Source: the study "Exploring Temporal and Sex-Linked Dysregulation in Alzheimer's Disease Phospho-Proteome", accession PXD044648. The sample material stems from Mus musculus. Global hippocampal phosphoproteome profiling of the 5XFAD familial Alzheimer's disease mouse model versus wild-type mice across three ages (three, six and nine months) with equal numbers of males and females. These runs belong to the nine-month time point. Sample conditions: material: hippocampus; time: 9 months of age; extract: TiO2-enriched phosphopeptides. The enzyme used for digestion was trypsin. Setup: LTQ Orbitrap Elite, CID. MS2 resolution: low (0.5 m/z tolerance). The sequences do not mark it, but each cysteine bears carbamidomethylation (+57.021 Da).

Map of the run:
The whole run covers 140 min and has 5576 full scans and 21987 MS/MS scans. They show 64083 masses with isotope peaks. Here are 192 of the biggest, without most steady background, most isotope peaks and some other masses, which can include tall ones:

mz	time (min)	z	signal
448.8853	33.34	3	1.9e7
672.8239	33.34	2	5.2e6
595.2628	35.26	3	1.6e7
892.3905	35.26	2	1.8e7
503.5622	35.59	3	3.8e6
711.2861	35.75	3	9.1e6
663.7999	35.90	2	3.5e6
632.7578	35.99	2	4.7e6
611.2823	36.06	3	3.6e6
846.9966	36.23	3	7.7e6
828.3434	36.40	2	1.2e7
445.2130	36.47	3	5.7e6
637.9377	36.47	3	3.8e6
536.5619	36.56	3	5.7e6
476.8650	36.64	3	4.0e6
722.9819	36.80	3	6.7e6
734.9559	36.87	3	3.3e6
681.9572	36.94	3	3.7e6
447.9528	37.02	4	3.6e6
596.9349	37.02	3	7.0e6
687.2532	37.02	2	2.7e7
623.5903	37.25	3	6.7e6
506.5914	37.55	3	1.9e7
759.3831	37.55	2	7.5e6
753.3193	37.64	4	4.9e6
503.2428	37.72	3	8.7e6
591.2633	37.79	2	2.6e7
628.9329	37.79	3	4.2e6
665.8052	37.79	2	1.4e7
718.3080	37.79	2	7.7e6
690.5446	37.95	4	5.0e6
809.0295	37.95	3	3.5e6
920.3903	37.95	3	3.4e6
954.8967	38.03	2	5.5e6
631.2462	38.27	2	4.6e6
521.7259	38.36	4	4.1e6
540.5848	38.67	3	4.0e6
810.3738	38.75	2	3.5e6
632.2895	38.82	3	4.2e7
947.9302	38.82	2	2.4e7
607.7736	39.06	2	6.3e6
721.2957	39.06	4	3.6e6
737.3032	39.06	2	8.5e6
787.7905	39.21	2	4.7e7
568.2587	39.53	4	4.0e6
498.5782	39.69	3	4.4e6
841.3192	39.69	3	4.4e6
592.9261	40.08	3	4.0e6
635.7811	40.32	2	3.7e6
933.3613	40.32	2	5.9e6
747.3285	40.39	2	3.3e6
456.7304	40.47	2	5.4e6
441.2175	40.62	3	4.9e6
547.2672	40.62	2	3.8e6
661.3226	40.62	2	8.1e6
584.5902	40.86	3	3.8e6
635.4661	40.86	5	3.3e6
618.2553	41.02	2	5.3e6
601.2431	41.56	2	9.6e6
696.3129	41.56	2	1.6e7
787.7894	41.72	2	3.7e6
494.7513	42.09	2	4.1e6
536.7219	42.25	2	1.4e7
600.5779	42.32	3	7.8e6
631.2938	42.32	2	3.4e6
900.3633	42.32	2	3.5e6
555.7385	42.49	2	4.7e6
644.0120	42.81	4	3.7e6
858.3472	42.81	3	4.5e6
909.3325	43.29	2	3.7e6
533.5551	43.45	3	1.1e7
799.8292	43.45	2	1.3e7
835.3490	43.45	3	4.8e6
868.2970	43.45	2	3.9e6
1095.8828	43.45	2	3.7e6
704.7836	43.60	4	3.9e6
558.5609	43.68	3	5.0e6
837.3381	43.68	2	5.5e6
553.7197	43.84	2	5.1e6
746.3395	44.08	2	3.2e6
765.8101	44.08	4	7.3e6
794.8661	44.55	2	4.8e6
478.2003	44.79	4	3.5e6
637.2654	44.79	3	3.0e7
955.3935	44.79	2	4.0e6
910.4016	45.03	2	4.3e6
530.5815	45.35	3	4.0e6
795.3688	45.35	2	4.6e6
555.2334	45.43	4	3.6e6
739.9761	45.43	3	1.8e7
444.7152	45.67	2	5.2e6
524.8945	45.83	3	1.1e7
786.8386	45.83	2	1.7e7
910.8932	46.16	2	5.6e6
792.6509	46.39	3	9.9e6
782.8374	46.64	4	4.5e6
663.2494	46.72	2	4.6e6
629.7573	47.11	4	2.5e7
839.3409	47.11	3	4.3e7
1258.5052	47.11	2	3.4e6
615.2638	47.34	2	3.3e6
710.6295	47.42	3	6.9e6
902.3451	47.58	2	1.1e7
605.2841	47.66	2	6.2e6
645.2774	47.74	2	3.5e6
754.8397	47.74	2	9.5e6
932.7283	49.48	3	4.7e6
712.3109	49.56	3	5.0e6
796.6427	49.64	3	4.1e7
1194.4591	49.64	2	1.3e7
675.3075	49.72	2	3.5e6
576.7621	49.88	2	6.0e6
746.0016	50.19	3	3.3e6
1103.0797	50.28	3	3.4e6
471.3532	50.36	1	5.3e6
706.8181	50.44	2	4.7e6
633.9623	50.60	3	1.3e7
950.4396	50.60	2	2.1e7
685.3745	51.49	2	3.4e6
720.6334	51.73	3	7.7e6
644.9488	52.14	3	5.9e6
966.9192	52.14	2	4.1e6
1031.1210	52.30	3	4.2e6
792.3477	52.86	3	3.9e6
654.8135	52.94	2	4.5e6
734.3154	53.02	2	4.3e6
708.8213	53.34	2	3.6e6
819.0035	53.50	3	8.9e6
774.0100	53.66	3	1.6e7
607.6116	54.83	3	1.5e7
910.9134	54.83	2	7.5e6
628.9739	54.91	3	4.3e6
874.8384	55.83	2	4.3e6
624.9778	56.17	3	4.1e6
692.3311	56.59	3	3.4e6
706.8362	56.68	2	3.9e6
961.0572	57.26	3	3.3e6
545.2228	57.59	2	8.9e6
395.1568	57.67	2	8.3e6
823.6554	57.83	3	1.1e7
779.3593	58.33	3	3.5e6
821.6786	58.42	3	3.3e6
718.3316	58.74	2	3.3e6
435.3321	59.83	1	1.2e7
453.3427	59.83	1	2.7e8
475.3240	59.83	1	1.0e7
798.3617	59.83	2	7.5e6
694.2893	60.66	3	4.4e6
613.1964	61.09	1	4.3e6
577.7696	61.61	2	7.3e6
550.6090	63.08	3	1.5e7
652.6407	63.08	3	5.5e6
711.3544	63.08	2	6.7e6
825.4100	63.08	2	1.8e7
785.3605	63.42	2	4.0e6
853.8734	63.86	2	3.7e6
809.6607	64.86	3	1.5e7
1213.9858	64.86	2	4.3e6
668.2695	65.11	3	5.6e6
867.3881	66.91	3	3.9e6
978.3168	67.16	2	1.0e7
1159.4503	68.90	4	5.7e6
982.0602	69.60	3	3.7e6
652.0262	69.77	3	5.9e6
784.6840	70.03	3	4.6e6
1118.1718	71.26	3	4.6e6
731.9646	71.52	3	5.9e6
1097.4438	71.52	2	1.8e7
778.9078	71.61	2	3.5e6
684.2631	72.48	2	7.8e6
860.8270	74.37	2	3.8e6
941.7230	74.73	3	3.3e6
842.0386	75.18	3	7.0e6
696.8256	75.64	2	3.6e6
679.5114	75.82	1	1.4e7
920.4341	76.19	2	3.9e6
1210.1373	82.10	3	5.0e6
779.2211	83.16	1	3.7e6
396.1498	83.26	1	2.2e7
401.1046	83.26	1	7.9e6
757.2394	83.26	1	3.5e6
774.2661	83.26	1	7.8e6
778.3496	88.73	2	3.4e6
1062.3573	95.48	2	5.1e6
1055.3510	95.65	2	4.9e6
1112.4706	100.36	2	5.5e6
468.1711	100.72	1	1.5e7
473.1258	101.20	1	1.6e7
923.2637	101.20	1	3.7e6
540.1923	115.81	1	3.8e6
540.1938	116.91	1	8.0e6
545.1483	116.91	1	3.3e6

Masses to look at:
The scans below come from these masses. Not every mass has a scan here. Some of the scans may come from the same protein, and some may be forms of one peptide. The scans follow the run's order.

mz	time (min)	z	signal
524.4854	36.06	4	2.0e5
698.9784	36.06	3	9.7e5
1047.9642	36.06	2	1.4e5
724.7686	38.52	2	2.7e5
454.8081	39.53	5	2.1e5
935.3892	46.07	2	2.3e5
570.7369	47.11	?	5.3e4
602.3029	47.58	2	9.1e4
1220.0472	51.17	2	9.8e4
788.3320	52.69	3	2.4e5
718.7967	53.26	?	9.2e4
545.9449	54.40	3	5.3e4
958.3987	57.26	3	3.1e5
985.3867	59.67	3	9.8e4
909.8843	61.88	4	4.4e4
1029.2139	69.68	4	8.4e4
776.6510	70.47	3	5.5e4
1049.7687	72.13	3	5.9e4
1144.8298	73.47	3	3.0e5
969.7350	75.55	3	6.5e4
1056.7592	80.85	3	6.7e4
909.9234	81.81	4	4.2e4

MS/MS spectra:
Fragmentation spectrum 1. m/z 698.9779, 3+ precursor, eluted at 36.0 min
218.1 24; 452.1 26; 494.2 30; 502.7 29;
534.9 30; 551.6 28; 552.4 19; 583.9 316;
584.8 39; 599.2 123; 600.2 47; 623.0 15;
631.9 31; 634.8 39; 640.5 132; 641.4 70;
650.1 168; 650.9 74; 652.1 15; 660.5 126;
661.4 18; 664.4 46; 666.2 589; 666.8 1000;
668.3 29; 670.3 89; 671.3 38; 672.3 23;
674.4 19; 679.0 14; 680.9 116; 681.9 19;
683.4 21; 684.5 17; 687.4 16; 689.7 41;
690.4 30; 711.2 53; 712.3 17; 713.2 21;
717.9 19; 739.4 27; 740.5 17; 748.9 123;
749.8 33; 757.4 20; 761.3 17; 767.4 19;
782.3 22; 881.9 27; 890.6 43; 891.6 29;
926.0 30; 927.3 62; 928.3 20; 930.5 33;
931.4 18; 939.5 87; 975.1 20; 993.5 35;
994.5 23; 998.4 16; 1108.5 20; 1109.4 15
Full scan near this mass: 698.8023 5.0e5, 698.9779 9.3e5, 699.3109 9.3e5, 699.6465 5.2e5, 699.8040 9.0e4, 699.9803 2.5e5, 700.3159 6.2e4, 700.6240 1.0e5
Suggested sequence: VVREDAPPEDKES(ph)ESEAK (95%); VVREDAPPEDKESES(ph)EAK (5%)
Same sequence; the site is what is uncertain.
Annotation for the first candidate:
| m/z | ion |
|---|---|
| 218.1 | y2 |
| 551.6 | y9++ |
| 748.9 | y13++ |
| 599.2 | b5 |
| 670.3 | b6 |
| 993.5 | b9 |
| 1108.5 | b10 |
| 683.4 | b12++ |
| 583.9 | b15+++ |
| 939.5 | b16++ |
| 761.3 | y7-H3PO4 |
| 502.7 | y9-H3PO4++ |
| 664.4 | y12-H3PO4++ |
| 782.3 | b14-H3PO4++ |
| 890.6 | b16-H3PO4++ |
| 926.0 | b17-H3PO4++ |
| 600.2 | b5 isotope |
| 671.3 | b6 isotope |
| 994.5 | b9 isotope |
| 1109.4 | b10 isotope |

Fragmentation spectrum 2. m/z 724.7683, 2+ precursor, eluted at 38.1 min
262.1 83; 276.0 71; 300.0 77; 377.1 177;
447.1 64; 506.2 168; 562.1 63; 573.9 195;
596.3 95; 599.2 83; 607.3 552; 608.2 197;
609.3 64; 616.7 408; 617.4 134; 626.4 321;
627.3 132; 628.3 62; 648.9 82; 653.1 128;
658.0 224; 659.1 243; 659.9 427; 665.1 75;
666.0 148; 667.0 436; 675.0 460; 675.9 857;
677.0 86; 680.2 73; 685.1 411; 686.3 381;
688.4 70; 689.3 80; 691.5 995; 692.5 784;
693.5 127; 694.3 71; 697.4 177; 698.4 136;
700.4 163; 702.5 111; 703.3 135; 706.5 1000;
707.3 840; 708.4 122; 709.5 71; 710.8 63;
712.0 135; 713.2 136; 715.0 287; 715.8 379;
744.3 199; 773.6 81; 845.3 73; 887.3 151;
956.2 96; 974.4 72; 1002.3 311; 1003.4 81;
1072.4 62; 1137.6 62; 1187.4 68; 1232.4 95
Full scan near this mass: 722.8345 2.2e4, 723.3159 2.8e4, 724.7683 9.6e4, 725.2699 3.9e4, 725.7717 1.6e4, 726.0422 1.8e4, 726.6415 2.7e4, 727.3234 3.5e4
Suggested sequence: DTTEDS(ph)ITEDDK (99%)
Annotation:
| m/z | ion |
|---|---|
| 262.1 | y2 |
| 377.1 | y3 |
| 506.2 | y4 |
| 607.3 | y5 |
| 887.3 | y7 |
| 1002.3 | y8 |
| 1232.4 | y10 |
| 616.7 | y10++ |
| 447.1 | b4 |
| 562.1 | b5 |
| 1072.4 | b9 |
| 1187.4 | b10 |
| 703.3 | y6-NH3 |
| 300.0 | b3-H2O |
| 744.3 | b7-H3PO4 |
| 845.3 | b8-H3PO4 |
| 974.4 | b9-H3PO4 |
| 675.9 | precursor-H3PO4++ |
| 715.8 | precursor-H2O++ |
| 608.2 | y5 isotope |
| 1003.4 | y8 isotope |

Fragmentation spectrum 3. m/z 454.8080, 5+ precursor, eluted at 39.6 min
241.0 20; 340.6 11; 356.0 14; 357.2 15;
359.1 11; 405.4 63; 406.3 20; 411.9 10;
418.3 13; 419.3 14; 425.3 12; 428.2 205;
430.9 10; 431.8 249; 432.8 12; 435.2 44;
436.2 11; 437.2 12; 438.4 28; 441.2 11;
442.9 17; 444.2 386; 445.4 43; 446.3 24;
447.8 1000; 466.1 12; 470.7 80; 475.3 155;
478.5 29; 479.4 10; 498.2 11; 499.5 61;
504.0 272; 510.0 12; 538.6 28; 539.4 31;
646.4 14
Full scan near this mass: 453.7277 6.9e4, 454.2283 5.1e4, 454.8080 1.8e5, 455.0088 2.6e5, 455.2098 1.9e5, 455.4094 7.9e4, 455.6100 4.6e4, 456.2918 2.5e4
Suggested sequence: SISFNVASGSGWAGGY(ph)GFGRGR (45%); S(ph)ISFNVASGSGWAGGYGFGRGR (25%); SIS(ph)FNVASGSGWAGGYGFGRGR (10%)
Same sequence; the site is what is uncertain.
Annotation for the first candidate:
| m/z | ion |
|---|---|
| 475.3 | y8++ |
| 539.4 | y10++ |
| 435.2 | b4 |
| 428.2 | y4-NH3 |
| 504.0 | y9++ or b11++ |
| 436.2 | b4 isotope |

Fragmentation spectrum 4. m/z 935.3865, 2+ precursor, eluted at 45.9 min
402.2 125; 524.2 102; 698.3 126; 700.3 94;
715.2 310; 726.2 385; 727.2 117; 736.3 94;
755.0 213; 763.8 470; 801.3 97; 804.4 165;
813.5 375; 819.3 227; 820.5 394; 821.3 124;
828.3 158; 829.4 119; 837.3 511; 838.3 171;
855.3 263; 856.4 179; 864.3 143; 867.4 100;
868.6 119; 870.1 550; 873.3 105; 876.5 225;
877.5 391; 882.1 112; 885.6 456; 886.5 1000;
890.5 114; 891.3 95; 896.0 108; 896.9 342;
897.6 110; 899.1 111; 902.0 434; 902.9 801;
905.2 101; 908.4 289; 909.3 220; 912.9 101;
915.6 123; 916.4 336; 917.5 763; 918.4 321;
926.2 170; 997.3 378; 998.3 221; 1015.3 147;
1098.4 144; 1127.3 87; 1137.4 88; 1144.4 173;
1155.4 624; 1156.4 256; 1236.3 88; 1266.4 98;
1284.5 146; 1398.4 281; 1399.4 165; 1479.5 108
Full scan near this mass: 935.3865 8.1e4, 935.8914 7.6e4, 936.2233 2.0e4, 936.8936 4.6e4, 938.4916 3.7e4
Suggested sequence: DEVQNEGTAAESDS(ph)PLK (95%)
Annotation:
| m/z | ion |
|---|---|
| 524.2 | y4 |
| 726.2 | y6 |
| 855.3 | y7 |
| 997.3 | y9 |
| 1098.4 | y10 |
| 1155.4 | y11 |
| 1284.5 | y12 |
| 1398.4 | y13 |
| 763.8 | y14++ |
| 813.5 | y15++ |
| 715.2 | b6 |
| 873.3 | b8 |
| 1015.3 | b10 |
| 1144.4 | b11 |
| 837.3 | y7-H2O |
| 828.3 | y8-H3PO4 |
| 1137.4 | y11-H2O |
| 1266.4 | y12-H2O |
| 698.3 | b6-NH3 |
| 1127.3 | b11-NH3 |
| 886.5 | precursor-H3PO4++ |
| 727.2 | y6 isotope |
| 856.4 | y7 isotope |
| 1156.4 | y11 isotope |
| 1399.4 | y13 isotope |

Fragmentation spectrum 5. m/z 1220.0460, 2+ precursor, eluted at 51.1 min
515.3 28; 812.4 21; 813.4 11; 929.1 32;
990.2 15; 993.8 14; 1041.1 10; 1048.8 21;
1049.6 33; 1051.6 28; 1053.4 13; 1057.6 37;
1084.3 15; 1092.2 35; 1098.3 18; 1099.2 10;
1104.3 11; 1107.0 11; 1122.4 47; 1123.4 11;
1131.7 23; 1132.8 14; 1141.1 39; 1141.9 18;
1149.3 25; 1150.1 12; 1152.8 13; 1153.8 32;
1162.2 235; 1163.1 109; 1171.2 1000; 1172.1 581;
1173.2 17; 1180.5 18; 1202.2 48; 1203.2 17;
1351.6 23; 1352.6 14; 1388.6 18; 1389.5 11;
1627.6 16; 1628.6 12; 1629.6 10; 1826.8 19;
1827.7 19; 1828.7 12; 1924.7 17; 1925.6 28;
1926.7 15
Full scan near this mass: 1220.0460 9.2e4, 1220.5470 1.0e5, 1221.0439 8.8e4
Suggested sequence: TGS(ph)QEGTSMEGSRPAAPAEPGTLK (75%); T(ph)GSQEGTSMEGSRPAAPAEPGTLK (5%)
Same sequence; the site is what is uncertain.
Annotation for the first candidate:
| m/z | ion |
|---|---|
| 515.3 | y5 |
| 812.4 | y8 |
| 1051.6 | y11 |
| 1351.6 | y14 |
| 929.1 | y19++ |
| 1057.6 | y21++ |
| 1141.1 | y22++ |
| 1048.8 | y21-H2O++ |
| 1092.2 | y22-H3PO4++ |
| 990.2 | b10-H3PO4 |
| 1826.8 | b19-H3PO4 |
| 1171.2 | precursor-H3PO4++ |
| 813.4 | y8 isotope |
| 1352.6 | y14 isotope |
| 1827.7 | b19-H3PO4 isotope |

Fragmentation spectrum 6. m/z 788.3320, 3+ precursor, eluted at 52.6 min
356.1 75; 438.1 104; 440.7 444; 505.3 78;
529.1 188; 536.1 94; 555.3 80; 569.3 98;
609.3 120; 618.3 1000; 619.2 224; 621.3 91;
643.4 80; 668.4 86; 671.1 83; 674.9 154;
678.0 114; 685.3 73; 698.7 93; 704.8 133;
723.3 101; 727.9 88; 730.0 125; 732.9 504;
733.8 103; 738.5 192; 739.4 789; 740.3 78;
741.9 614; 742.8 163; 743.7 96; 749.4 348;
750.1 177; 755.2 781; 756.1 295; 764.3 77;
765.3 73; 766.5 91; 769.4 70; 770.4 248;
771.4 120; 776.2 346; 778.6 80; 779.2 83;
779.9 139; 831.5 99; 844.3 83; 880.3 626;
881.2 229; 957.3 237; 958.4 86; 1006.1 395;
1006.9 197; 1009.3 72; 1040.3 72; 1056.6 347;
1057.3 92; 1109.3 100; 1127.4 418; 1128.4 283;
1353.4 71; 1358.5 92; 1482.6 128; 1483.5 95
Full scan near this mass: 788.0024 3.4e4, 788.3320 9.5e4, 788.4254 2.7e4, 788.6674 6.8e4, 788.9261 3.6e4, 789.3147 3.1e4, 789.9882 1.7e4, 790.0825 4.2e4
Suggested sequence: no confident match

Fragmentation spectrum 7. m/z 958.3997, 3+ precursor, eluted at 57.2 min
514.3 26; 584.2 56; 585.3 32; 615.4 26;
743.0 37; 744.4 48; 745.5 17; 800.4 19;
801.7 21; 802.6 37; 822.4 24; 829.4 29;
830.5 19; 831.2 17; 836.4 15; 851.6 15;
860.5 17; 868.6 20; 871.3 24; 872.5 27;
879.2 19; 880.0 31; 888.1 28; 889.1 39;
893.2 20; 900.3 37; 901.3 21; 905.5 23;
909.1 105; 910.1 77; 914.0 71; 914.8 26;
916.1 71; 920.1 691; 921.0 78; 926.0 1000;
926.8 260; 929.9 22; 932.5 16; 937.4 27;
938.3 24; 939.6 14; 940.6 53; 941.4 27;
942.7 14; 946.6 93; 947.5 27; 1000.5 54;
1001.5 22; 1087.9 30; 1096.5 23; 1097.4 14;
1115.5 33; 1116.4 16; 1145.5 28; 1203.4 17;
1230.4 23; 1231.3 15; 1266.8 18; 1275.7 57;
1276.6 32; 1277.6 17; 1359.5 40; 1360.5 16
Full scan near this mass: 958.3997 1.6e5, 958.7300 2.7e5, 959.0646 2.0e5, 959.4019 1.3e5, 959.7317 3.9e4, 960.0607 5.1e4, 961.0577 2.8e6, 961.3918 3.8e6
Suggested sequence: RS(ph)PQGSSESTSSDKEDDEATDYVFR (55%); RSPQGS(ph)SESTSSDKEDDEATDYVFR (15%); RSPQGSS(ph)ESTSSDKEDDEATDYVFR (10%); RSPQGSSES(ph)TSSDKEDDEATDYVFR (5%)
Same sequence; the site is what is uncertain.
Annotation for the first candidate:
| m/z | ion |
|---|---|
| 584.2 | y4 |
| 871.3 | y7 |
| 1000.5 | y8 |
| 1115.5 | y9 |
| 1230.4 | y10 |
| 1359.5 | y11 |
| 744.4 | y12++ |
| 1275.7 | y23++ |
| 822.4 | b15++ |
| 937.4 | b17++ |
| 1087.9 | b20++ |
| 1145.5 | b21++ |
| 1096.5 | b21-H3PO4++ |
| 926.0 | precursor-H3PO4+++ |
| 1001.5 | y8 isotope |
| 1116.4 | y9 isotope |
| 1231.3 | y10 isotope |
| 1360.5 | y11 isotope |

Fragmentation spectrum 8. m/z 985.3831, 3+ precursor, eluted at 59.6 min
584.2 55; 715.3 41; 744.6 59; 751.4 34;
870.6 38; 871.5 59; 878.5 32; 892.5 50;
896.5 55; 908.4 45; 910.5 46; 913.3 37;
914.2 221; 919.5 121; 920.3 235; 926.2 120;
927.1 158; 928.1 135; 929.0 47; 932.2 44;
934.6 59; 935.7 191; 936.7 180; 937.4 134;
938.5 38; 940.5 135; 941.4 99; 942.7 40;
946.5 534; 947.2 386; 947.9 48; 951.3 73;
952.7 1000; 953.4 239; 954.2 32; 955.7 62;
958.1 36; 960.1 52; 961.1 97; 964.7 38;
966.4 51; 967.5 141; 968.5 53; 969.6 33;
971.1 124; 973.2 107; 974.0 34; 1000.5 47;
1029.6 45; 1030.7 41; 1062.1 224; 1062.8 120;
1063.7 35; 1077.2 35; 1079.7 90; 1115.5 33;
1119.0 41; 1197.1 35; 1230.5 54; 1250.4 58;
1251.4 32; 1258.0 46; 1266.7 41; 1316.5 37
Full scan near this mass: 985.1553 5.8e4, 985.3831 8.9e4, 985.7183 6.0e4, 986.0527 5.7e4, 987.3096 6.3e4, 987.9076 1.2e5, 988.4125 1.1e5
Suggested sequence: RS(ph)PQGSSESTS(ph)SDKEDDEATDYVFR via the M+1 peak (10%); RS(ph)PQGSSESTSS(ph)DKEDDEATDYVFR via the M+1 peak (10%); RSPQGS(ph)SESTS(ph)SDKEDDEATDYVFR via the M+1 peak (5%); RSPQGS(ph)SESTSS(ph)DKEDDEATDYVFR via the M+1 peak (5%)
Same sequence; the site is what is uncertain.
Annotation for the first candidate:
| m/z | ion |
|---|---|
| 1000.5 | y8 |
| 1115.5 | y9 |
| 1230.5 | y10 |
| 744.6 | y12++ |
| 1316.5 | b23++ |
| 927.1 | b24+++ or y24-H2O+++ |
| 952.7 | precursor-H3PO4+++ |

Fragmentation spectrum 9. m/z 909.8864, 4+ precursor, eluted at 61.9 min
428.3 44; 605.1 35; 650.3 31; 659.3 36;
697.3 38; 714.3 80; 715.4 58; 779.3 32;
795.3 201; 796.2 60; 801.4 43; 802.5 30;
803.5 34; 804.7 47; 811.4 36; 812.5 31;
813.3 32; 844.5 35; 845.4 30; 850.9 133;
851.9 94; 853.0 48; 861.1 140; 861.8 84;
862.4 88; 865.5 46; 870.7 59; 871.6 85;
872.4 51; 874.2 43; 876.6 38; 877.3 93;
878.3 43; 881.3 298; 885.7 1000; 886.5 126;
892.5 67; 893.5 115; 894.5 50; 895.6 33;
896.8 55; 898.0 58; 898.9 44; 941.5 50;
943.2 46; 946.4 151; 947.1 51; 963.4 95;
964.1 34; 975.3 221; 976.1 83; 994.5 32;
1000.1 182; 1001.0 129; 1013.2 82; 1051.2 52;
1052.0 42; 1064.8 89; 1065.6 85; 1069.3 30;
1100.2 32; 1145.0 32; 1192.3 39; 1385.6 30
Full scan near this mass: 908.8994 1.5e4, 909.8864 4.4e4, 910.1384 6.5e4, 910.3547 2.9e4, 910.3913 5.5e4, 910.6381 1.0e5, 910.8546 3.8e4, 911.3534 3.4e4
Suggested sequence: GQNGEDLSTGGAS(ph)PSAEGEPMSESLVQPGHDSEATK (55%); GQNGEDLSTGGASPS(ph)AEGEPMSESLVQPGHDSEATK (5%); GQNGEDLSTGGASPSAEGEPMSES(ph)LVQPGHDSEATK (5%); GQNGEDLSTGGASPSAEGEPMS(ph)ESLVQPGHDSEATK (5%)
Same sequence; the site is what is uncertain.
Annotation for the first candidate:
| m/z | ion |
|---|---|
| 650.3 | y6 |
| 844.5 | y8 |
| 1000.1 | y19++ |
| 1064.8 | y20++ |
| 1100.2 | y21++ |
| 1192.3 | y23++ |
| 795.3 | y23+++ |
| 850.9 | y24+++ |
| 893.5 | y26+++ |
| 946.4 | y28+++ |
| 975.3 | y29+++ |
| 714.3 | b7 |
| 801.4 | b8 |
| 697.3 | b7-NH3 |
| 885.7 | precursor-H3PO4++++ |

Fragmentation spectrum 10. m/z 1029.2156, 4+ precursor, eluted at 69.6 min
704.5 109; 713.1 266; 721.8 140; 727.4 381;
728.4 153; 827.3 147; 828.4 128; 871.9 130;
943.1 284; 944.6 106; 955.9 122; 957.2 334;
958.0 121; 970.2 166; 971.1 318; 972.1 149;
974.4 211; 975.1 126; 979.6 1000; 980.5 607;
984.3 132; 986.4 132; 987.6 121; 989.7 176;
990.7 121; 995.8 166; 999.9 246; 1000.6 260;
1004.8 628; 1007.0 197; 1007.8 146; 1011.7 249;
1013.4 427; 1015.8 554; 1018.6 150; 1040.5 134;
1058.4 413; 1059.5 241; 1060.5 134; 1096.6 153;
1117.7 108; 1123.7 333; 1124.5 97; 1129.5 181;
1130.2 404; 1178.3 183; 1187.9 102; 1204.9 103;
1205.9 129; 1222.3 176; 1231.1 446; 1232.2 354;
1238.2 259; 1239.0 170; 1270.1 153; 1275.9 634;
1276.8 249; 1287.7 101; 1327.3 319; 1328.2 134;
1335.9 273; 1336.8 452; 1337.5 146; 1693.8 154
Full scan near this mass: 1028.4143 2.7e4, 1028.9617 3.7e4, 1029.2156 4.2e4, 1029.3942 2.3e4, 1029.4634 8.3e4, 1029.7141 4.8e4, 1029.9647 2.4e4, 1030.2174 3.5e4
Suggested sequence: ESESEAKLDGETAS(ph)DSESRAETAPLPTSVDDTPEVLNR via the M+1 peak (15%); ESES(ph)EAKLDGETASDSESRAETAPLPTSVDDTPEVLNR via the M+1 peak (15%); ES(ph)ESEAKLDGETASDSESRAETAPLPTSVDDTPEVLNR via the M+1 peak (15%); ESESEAKLDGETASDSES(ph)RAETAPLPTSVDDTPEVLNR via the M+1 peak (15%)
Same sequence; the site is what is uncertain.
Annotation for the first candidate:
| m/z | ion |
|---|---|
| 727.4 | y6 |
| 1058.4 | y9 |
| 1013.4 | y19++ |
| 1231.1 | b23++ |
| 957.2 | b27+++ |
| 1693.8 | b32++ |
| 1275.9 | b36+++ |
| 1040.5 | y9-H2O |
| 995.8 | b19-H3PO4++ |
| 1335.9 | b26-H3PO4++ or b25++ |
| 1004.8 | precursor-H3PO4++++ |
| 728.4 | y6 isotope |
| 1059.5 | y9 isotope |

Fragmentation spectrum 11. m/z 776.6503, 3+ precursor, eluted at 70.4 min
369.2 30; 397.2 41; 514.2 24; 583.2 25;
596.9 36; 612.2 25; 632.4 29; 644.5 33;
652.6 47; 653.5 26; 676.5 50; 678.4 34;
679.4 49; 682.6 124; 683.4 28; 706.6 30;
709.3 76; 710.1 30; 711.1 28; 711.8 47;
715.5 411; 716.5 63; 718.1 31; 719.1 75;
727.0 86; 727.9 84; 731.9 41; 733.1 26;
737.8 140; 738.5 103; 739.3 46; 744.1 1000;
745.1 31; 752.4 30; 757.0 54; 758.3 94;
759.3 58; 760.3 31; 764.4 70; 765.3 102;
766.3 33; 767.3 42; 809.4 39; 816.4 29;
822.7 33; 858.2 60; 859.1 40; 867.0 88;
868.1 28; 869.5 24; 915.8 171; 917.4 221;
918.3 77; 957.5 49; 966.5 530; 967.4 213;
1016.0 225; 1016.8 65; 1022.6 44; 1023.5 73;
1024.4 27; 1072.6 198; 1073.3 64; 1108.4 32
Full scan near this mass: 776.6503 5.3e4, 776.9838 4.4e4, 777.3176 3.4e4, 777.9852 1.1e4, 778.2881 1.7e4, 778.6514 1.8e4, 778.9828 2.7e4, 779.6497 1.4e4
Suggested sequence: LALVTDADSVAS(ph)AMHGDS(ph)HDR (70%); LALVTDADS(ph)VASAMHGDS(ph)HDR (20%); LALVTDADS(ph)VAS(ph)AMHGDSHDR (10%)
Same sequence; the site is what is uncertain.
Annotation for the first candidate:
| m/z | ion |
|---|---|
| 709.3 | y5 |
| 765.3 | y13++ |
| 915.8 | y16++ |
| 966.5 | y17++ |
| 1016.0 | y18++ |
| 1072.6 | y19++ |
| 715.5 | y19+++ |
| 397.2 | b4 |
| 809.4 | y15-H3PO4++ |
| 867.0 | y16-H3PO4++ |
| 917.4 | y17-H3PO4++ |
| 1023.5 | y19-H3PO4++ |
| 744.1 | precursor-H3PO4+++ |

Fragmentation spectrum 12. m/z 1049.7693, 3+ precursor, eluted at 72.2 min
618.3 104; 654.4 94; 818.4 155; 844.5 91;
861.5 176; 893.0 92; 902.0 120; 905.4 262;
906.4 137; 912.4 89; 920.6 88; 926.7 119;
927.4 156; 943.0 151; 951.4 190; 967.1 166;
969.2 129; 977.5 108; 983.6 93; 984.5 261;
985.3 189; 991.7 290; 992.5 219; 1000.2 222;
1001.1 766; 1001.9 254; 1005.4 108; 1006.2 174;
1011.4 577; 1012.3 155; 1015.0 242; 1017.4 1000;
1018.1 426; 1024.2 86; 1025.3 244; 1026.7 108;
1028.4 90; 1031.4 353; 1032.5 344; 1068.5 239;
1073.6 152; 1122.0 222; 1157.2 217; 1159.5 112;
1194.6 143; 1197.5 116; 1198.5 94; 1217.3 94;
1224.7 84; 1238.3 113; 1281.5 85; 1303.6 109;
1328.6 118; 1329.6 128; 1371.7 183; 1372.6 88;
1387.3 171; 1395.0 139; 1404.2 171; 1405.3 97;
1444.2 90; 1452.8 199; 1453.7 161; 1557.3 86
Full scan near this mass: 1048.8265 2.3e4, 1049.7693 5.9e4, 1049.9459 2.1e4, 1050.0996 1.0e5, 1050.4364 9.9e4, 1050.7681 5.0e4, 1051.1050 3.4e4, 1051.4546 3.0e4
Suggested sequence: LEETEVRS(ph)VASNQS(ph)EMEYSSLQDMPK (45%); LEET(ph)EVRSVASNQS(ph)EMEYSSLQDMPK (15%); LEETEVRSVAS(ph)NQS(ph)EMEYSSLQDMPK (15%); LEETEVRS(ph)VAS(ph)NQSEMEYSSLQDMPK (15%)
Same sequence; the site is what is uncertain.
Annotation for the first candidate:
| m/z | ion |
|---|---|
| 618.3 | y5 |
| 818.4 | y7 |
| 905.4 | y8 |
| 1068.5 | y9 |
| 1197.5 | y10 |
| 1328.6 | y11 |
| 977.5 | y16++ |
| 1194.6 | b10 |
| 1281.5 | b11 |
| 1122.0 | b18++ |
| 1387.3 | b23++ |
| 1452.8 | b24++ |
| 861.5 | b15-H3PO4++ |
| 991.7 | b17-H3PO4++ |
| 1031.4 | b17-H2O++ |
| 1017.4 | precursor-H3PO4+++ |
| 906.4 | y8 isotope |
| 1198.5 | y10 isotope |

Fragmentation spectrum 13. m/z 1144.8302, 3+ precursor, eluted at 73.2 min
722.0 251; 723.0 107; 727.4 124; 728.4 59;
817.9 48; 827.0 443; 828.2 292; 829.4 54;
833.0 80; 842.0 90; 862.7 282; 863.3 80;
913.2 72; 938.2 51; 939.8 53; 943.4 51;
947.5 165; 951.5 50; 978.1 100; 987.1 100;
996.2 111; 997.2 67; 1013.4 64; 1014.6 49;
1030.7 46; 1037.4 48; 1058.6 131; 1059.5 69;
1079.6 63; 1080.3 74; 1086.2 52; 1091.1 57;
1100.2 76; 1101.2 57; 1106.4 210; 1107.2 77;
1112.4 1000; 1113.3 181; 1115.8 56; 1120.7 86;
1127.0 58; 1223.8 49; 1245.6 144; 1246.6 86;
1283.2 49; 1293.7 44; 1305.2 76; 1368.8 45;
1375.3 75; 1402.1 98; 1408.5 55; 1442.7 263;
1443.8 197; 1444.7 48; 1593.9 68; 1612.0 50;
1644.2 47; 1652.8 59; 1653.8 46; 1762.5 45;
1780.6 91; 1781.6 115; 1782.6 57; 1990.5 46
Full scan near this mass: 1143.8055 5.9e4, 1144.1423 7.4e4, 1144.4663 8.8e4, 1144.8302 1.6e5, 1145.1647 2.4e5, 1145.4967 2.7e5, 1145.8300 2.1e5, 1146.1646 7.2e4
Suggested sequence: LDGETAS(ph)DSES(ph)RAETAPLPTSVDDTPEVLNR (20%); LDGETAS(ph)DS(ph)ESRAETAPLPTSVDDTPEVLNR (20%); LDGET(ph)ASDSES(ph)RAETAPLPTSVDDTPEVLNR (15%); LDGET(ph)ASDS(ph)ESRAETAPLPTSVDDTPEVLNR (15%)
Same sequence; the site is what is uncertain.
Annotation for the first candidate:
| m/z | ion |
|---|---|
| 727.4 | y6 |
| 943.4 | y8 |
| 1058.6 | y9 |
| 1442.7 | y13 |
| 1652.8 | y15 |
| 827.0 | y15++ |
| 862.7 | y16++ |
| 913.2 | y17++ |
| 1091.1 | y20++ |
| 1408.5 | b12 |
| 1780.6 | b16 |
| 996.2 | b18++ |
| 1245.6 | b23++ |
| 1402.1 | b26++ |
| 817.9 | y15-H2O++ |
| 842.0 | b16-H3PO4++ |
| 987.1 | b18-H2O++ |
| 722.0 | y13++ or y20-H2O+++ |
| 1112.4 | precursor-H3PO4+++ |
| 728.4 | y6 isotope |
| 1059.5 | y9 isotope |
| 1443.8 | y13 isotope |
| 1653.8 | y15 isotope |
| 1781.6 | b16 isotope |

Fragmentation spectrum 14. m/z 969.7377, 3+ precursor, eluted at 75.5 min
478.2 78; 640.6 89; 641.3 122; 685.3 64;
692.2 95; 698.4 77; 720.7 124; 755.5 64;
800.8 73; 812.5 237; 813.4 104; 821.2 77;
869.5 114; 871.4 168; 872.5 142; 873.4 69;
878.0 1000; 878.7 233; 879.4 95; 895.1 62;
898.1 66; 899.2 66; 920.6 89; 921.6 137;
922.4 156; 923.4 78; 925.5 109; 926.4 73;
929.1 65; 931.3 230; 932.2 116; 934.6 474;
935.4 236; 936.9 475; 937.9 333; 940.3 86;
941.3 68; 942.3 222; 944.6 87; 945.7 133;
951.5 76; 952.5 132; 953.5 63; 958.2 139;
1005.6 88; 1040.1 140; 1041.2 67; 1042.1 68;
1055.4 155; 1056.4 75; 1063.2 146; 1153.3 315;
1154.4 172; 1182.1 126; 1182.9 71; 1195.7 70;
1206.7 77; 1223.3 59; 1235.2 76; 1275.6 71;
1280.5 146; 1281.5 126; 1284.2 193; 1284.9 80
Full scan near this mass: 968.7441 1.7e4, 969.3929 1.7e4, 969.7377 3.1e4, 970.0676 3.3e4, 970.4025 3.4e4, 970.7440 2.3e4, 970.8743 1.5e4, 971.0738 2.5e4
Suggested sequence: GAES(ph)AESADAAIMNNDPNFTETIDESK (50%); GAESAES(ph)ADAAIMNNDPNFTETIDESK (40%)
Same sequence; the site is what is uncertain.
Annotation for the first candidate:
| m/z | ion |
|---|---|
| 692.2 | y6 |
| 821.2 | y7 |
| 922.4 | y8 |
| 1280.5 | y11 |
| 640.6 | y11++ |
| 698.4 | y12++ |
| 755.5 | y13++ |
| 812.5 | y14++ |
| 878.0 | y15++ |
| 934.6 | y16++ |
| 1005.6 | y18++ |
| 1063.2 | y19++ |
| 898.1 | b9 |
| 1040.1 | b11 |
| 1153.3 | b12 |
| 925.5 | y16-H2O++ |
| 685.3 | b8-H3PO4 |
| 942.3 | b11-H3PO4 |
| 1055.4 | b12-H3PO4 |
| 944.6 | b19-H3PO4++ |
| 871.4 | b10-H3PO4 or b18-H3PO4++ |
| 936.9 | precursor-H3PO4+++ |
| 923.4 | y8 isotope |
| 1041.2 | b11 isotope |
| 1056.4 | b12-H3PO4 isotope |
| 1154.4 | b12 isotope |
| 1281.5 | y11 isotope |

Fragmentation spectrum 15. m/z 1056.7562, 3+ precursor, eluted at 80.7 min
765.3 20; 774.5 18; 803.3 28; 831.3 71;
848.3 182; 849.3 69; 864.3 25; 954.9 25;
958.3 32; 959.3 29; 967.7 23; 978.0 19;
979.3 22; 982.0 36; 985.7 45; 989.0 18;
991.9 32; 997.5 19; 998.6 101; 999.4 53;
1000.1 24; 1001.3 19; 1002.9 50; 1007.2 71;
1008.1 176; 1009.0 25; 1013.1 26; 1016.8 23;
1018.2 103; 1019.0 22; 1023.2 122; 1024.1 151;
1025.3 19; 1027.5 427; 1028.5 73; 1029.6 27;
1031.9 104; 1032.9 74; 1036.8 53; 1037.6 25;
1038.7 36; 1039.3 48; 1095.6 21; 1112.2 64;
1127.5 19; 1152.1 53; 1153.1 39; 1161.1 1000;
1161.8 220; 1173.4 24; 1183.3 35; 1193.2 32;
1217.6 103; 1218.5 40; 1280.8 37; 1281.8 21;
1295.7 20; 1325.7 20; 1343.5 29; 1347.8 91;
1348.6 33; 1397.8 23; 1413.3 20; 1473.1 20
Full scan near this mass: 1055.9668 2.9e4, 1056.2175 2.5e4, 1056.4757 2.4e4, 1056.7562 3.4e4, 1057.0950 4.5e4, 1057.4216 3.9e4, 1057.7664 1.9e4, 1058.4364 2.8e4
Suggested sequence: NCEAPYIPEVSS(ph)PTDTSNFDVDDDCLK (70%); NCEAPYIPEVSSPT(ph)DTSNFDVDDDCLK (5%); NCEAPYIPEVS(ph)SPTDTSNFDVDDDCLK (5%); NCEAPYIPEVSSPTDTS(ph)NFDVDDDCLK (5%)
Same sequence; the site is what is uncertain.
Annotation for the first candidate:
| m/z | ion |
|---|---|
| 765.3 | y6 |
| 864.3 | y7 |
| 979.3 | y8 |
| 954.9 | y16++ |
| 998.6 | y17++ |
| 1161.1 | y20++ |
| 1217.6 | y21++ |
| 1347.8 | y23++ |
| 848.3 | b7 |
| 1173.4 | b10 |
| 1024.1 | precursor-H3PO4+++ |
| 849.3 | b7 isotope |

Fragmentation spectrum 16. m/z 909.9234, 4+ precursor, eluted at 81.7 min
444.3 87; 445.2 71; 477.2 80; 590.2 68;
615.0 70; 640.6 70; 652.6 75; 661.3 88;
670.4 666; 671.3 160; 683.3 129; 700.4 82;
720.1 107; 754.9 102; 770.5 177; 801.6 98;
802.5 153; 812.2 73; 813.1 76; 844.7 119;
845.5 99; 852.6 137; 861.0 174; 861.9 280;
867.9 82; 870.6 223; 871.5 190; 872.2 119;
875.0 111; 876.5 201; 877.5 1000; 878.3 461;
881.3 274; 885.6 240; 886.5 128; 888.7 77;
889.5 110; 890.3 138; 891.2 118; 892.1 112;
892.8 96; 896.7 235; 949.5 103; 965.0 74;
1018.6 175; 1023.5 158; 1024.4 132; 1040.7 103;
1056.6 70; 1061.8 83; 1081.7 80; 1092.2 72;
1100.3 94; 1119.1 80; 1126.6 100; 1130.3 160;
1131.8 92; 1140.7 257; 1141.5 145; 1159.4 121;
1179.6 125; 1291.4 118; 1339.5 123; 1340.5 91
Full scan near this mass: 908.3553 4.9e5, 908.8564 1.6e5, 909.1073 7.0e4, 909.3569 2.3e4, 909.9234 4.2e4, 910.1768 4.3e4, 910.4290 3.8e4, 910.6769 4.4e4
Suggested sequence: VGLVEDSPSTAGDGDDSPVVSLTVPSTS(ph)PPSSSGLSR (60%); VGLVEDSPSTAGDGDDSPVVSLTVPST(ph)SPPSSSGLSR (10%); VGLVEDSPSTAGDGDDSPVVSLTVPS(ph)TSPPSSSGLSR (10%)
Same sequence; the site is what is uncertain.
Annotation for the first candidate:
| m/z | ion |
|---|---|
| 444.3 | y9++ |
| 1339.5 | y13 |
| 670.4 | y13++ |
| 720.1 | y14++ |
| 770.5 | y15++ |
| 1061.8 | y21++ |
| 1119.1 | y22++ |
| 1291.4 | y26++ |
| 700.4 | b7 |
| 1056.6 | b11 |
| 615.0 | b13++ |
| 949.5 | b20++ |
| 1100.3 | b23++ |
| 1040.7 | b22-H2O++ |
| 1140.7 | b24-H2O++ |
| 885.6 | precursor-H3PO4++++ |
| 1340.5 | y13 isotope |

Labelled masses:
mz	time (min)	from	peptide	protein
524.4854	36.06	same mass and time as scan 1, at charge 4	VVREDAPPEDKES(ph)ESEAK (site uncertain)	Cds2
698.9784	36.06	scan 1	VVREDAPPEDKES(ph)ESEAK (site uncertain)	Cds2
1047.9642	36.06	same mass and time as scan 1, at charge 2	VVREDAPPEDKES(ph)ESEAK (site uncertain)	Cds2
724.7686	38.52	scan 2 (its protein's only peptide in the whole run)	DTTEDS(ph)ITEDDK	Overexpressed in colon carcinoma 1 protein homolog (P0C913) (rests on one peptide)
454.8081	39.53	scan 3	SISFNVASGSGWAGGY(ph)GFGRGR (only a guess)	-
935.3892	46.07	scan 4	DEVQNEGTAAESDS(ph)PLK	Ccar2
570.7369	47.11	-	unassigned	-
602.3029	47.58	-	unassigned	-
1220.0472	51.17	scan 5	TGS(ph)QEGTSMEGSRPAAPAEPGTLK (uncertain)	Hid1, if the peptide is right
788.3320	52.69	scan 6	unassigned	-
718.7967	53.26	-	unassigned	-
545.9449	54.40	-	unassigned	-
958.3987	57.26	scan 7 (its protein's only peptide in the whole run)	RS(ph)PQGSSESTSSDKEDDEATDYVFR (site uncertain)	Sgsm1 (rests on one peptide)
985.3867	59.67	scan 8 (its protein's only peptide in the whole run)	RS(ph)PQGSSESTS(ph)SDKEDDEATDYVFR via the M+1 peak (only a guess)	Sgsm1, if the peptide is right (rests on one peptide)
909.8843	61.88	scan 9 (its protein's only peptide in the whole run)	GQNGEDLSTGGAS(ph)PSAEGEPMSESLVQPGHDSEATK (uncertain)	Hexim1, if the peptide is right (rests on one peptide)
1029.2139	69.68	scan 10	ESESEAKLDGETAS(ph)DSESRAETAPLPTSVDDTPEVLNR via the M+1 peak (only a guess)	Cds2, if the peptide is right
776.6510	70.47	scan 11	LALVTDADSVAS(ph)AMHGDS(ph)HDR (site uncertain)	Tmem63b
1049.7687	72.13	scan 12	LEETEVRS(ph)VASNQS(ph)EMEYSSLQDMPK (site uncertain)	Ccar2
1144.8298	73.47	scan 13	LDGETAS(ph)DSES(ph)RAETAPLPTSVDDTPEVLNR (only a guess)	Cds2, if the peptide is right
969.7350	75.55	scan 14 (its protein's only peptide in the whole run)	GAES(ph)AESADAAIMNNDPNFTETIDESK (site uncertain)	Cntnap2 (rests on one peptide)
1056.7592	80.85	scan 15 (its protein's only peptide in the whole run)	NCEAPYIPEVSS(ph)PTDTSNFDVDDDCLK (site uncertain)	Cdc42bpa (rests on one peptide)
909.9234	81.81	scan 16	VGLVEDSPSTAGDGDDSPVVSLTVPSTS(ph)PPSSSGLSR (uncertain)	Pacs1, if the peptide is right

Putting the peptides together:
- Scans 4 and 12: 2 peptides of Cell cycle and apoptosis regulator protein 2 (Ccar2, Q8VDP4). These scans cover residues 599-615 and 667-692 of its 922 residues.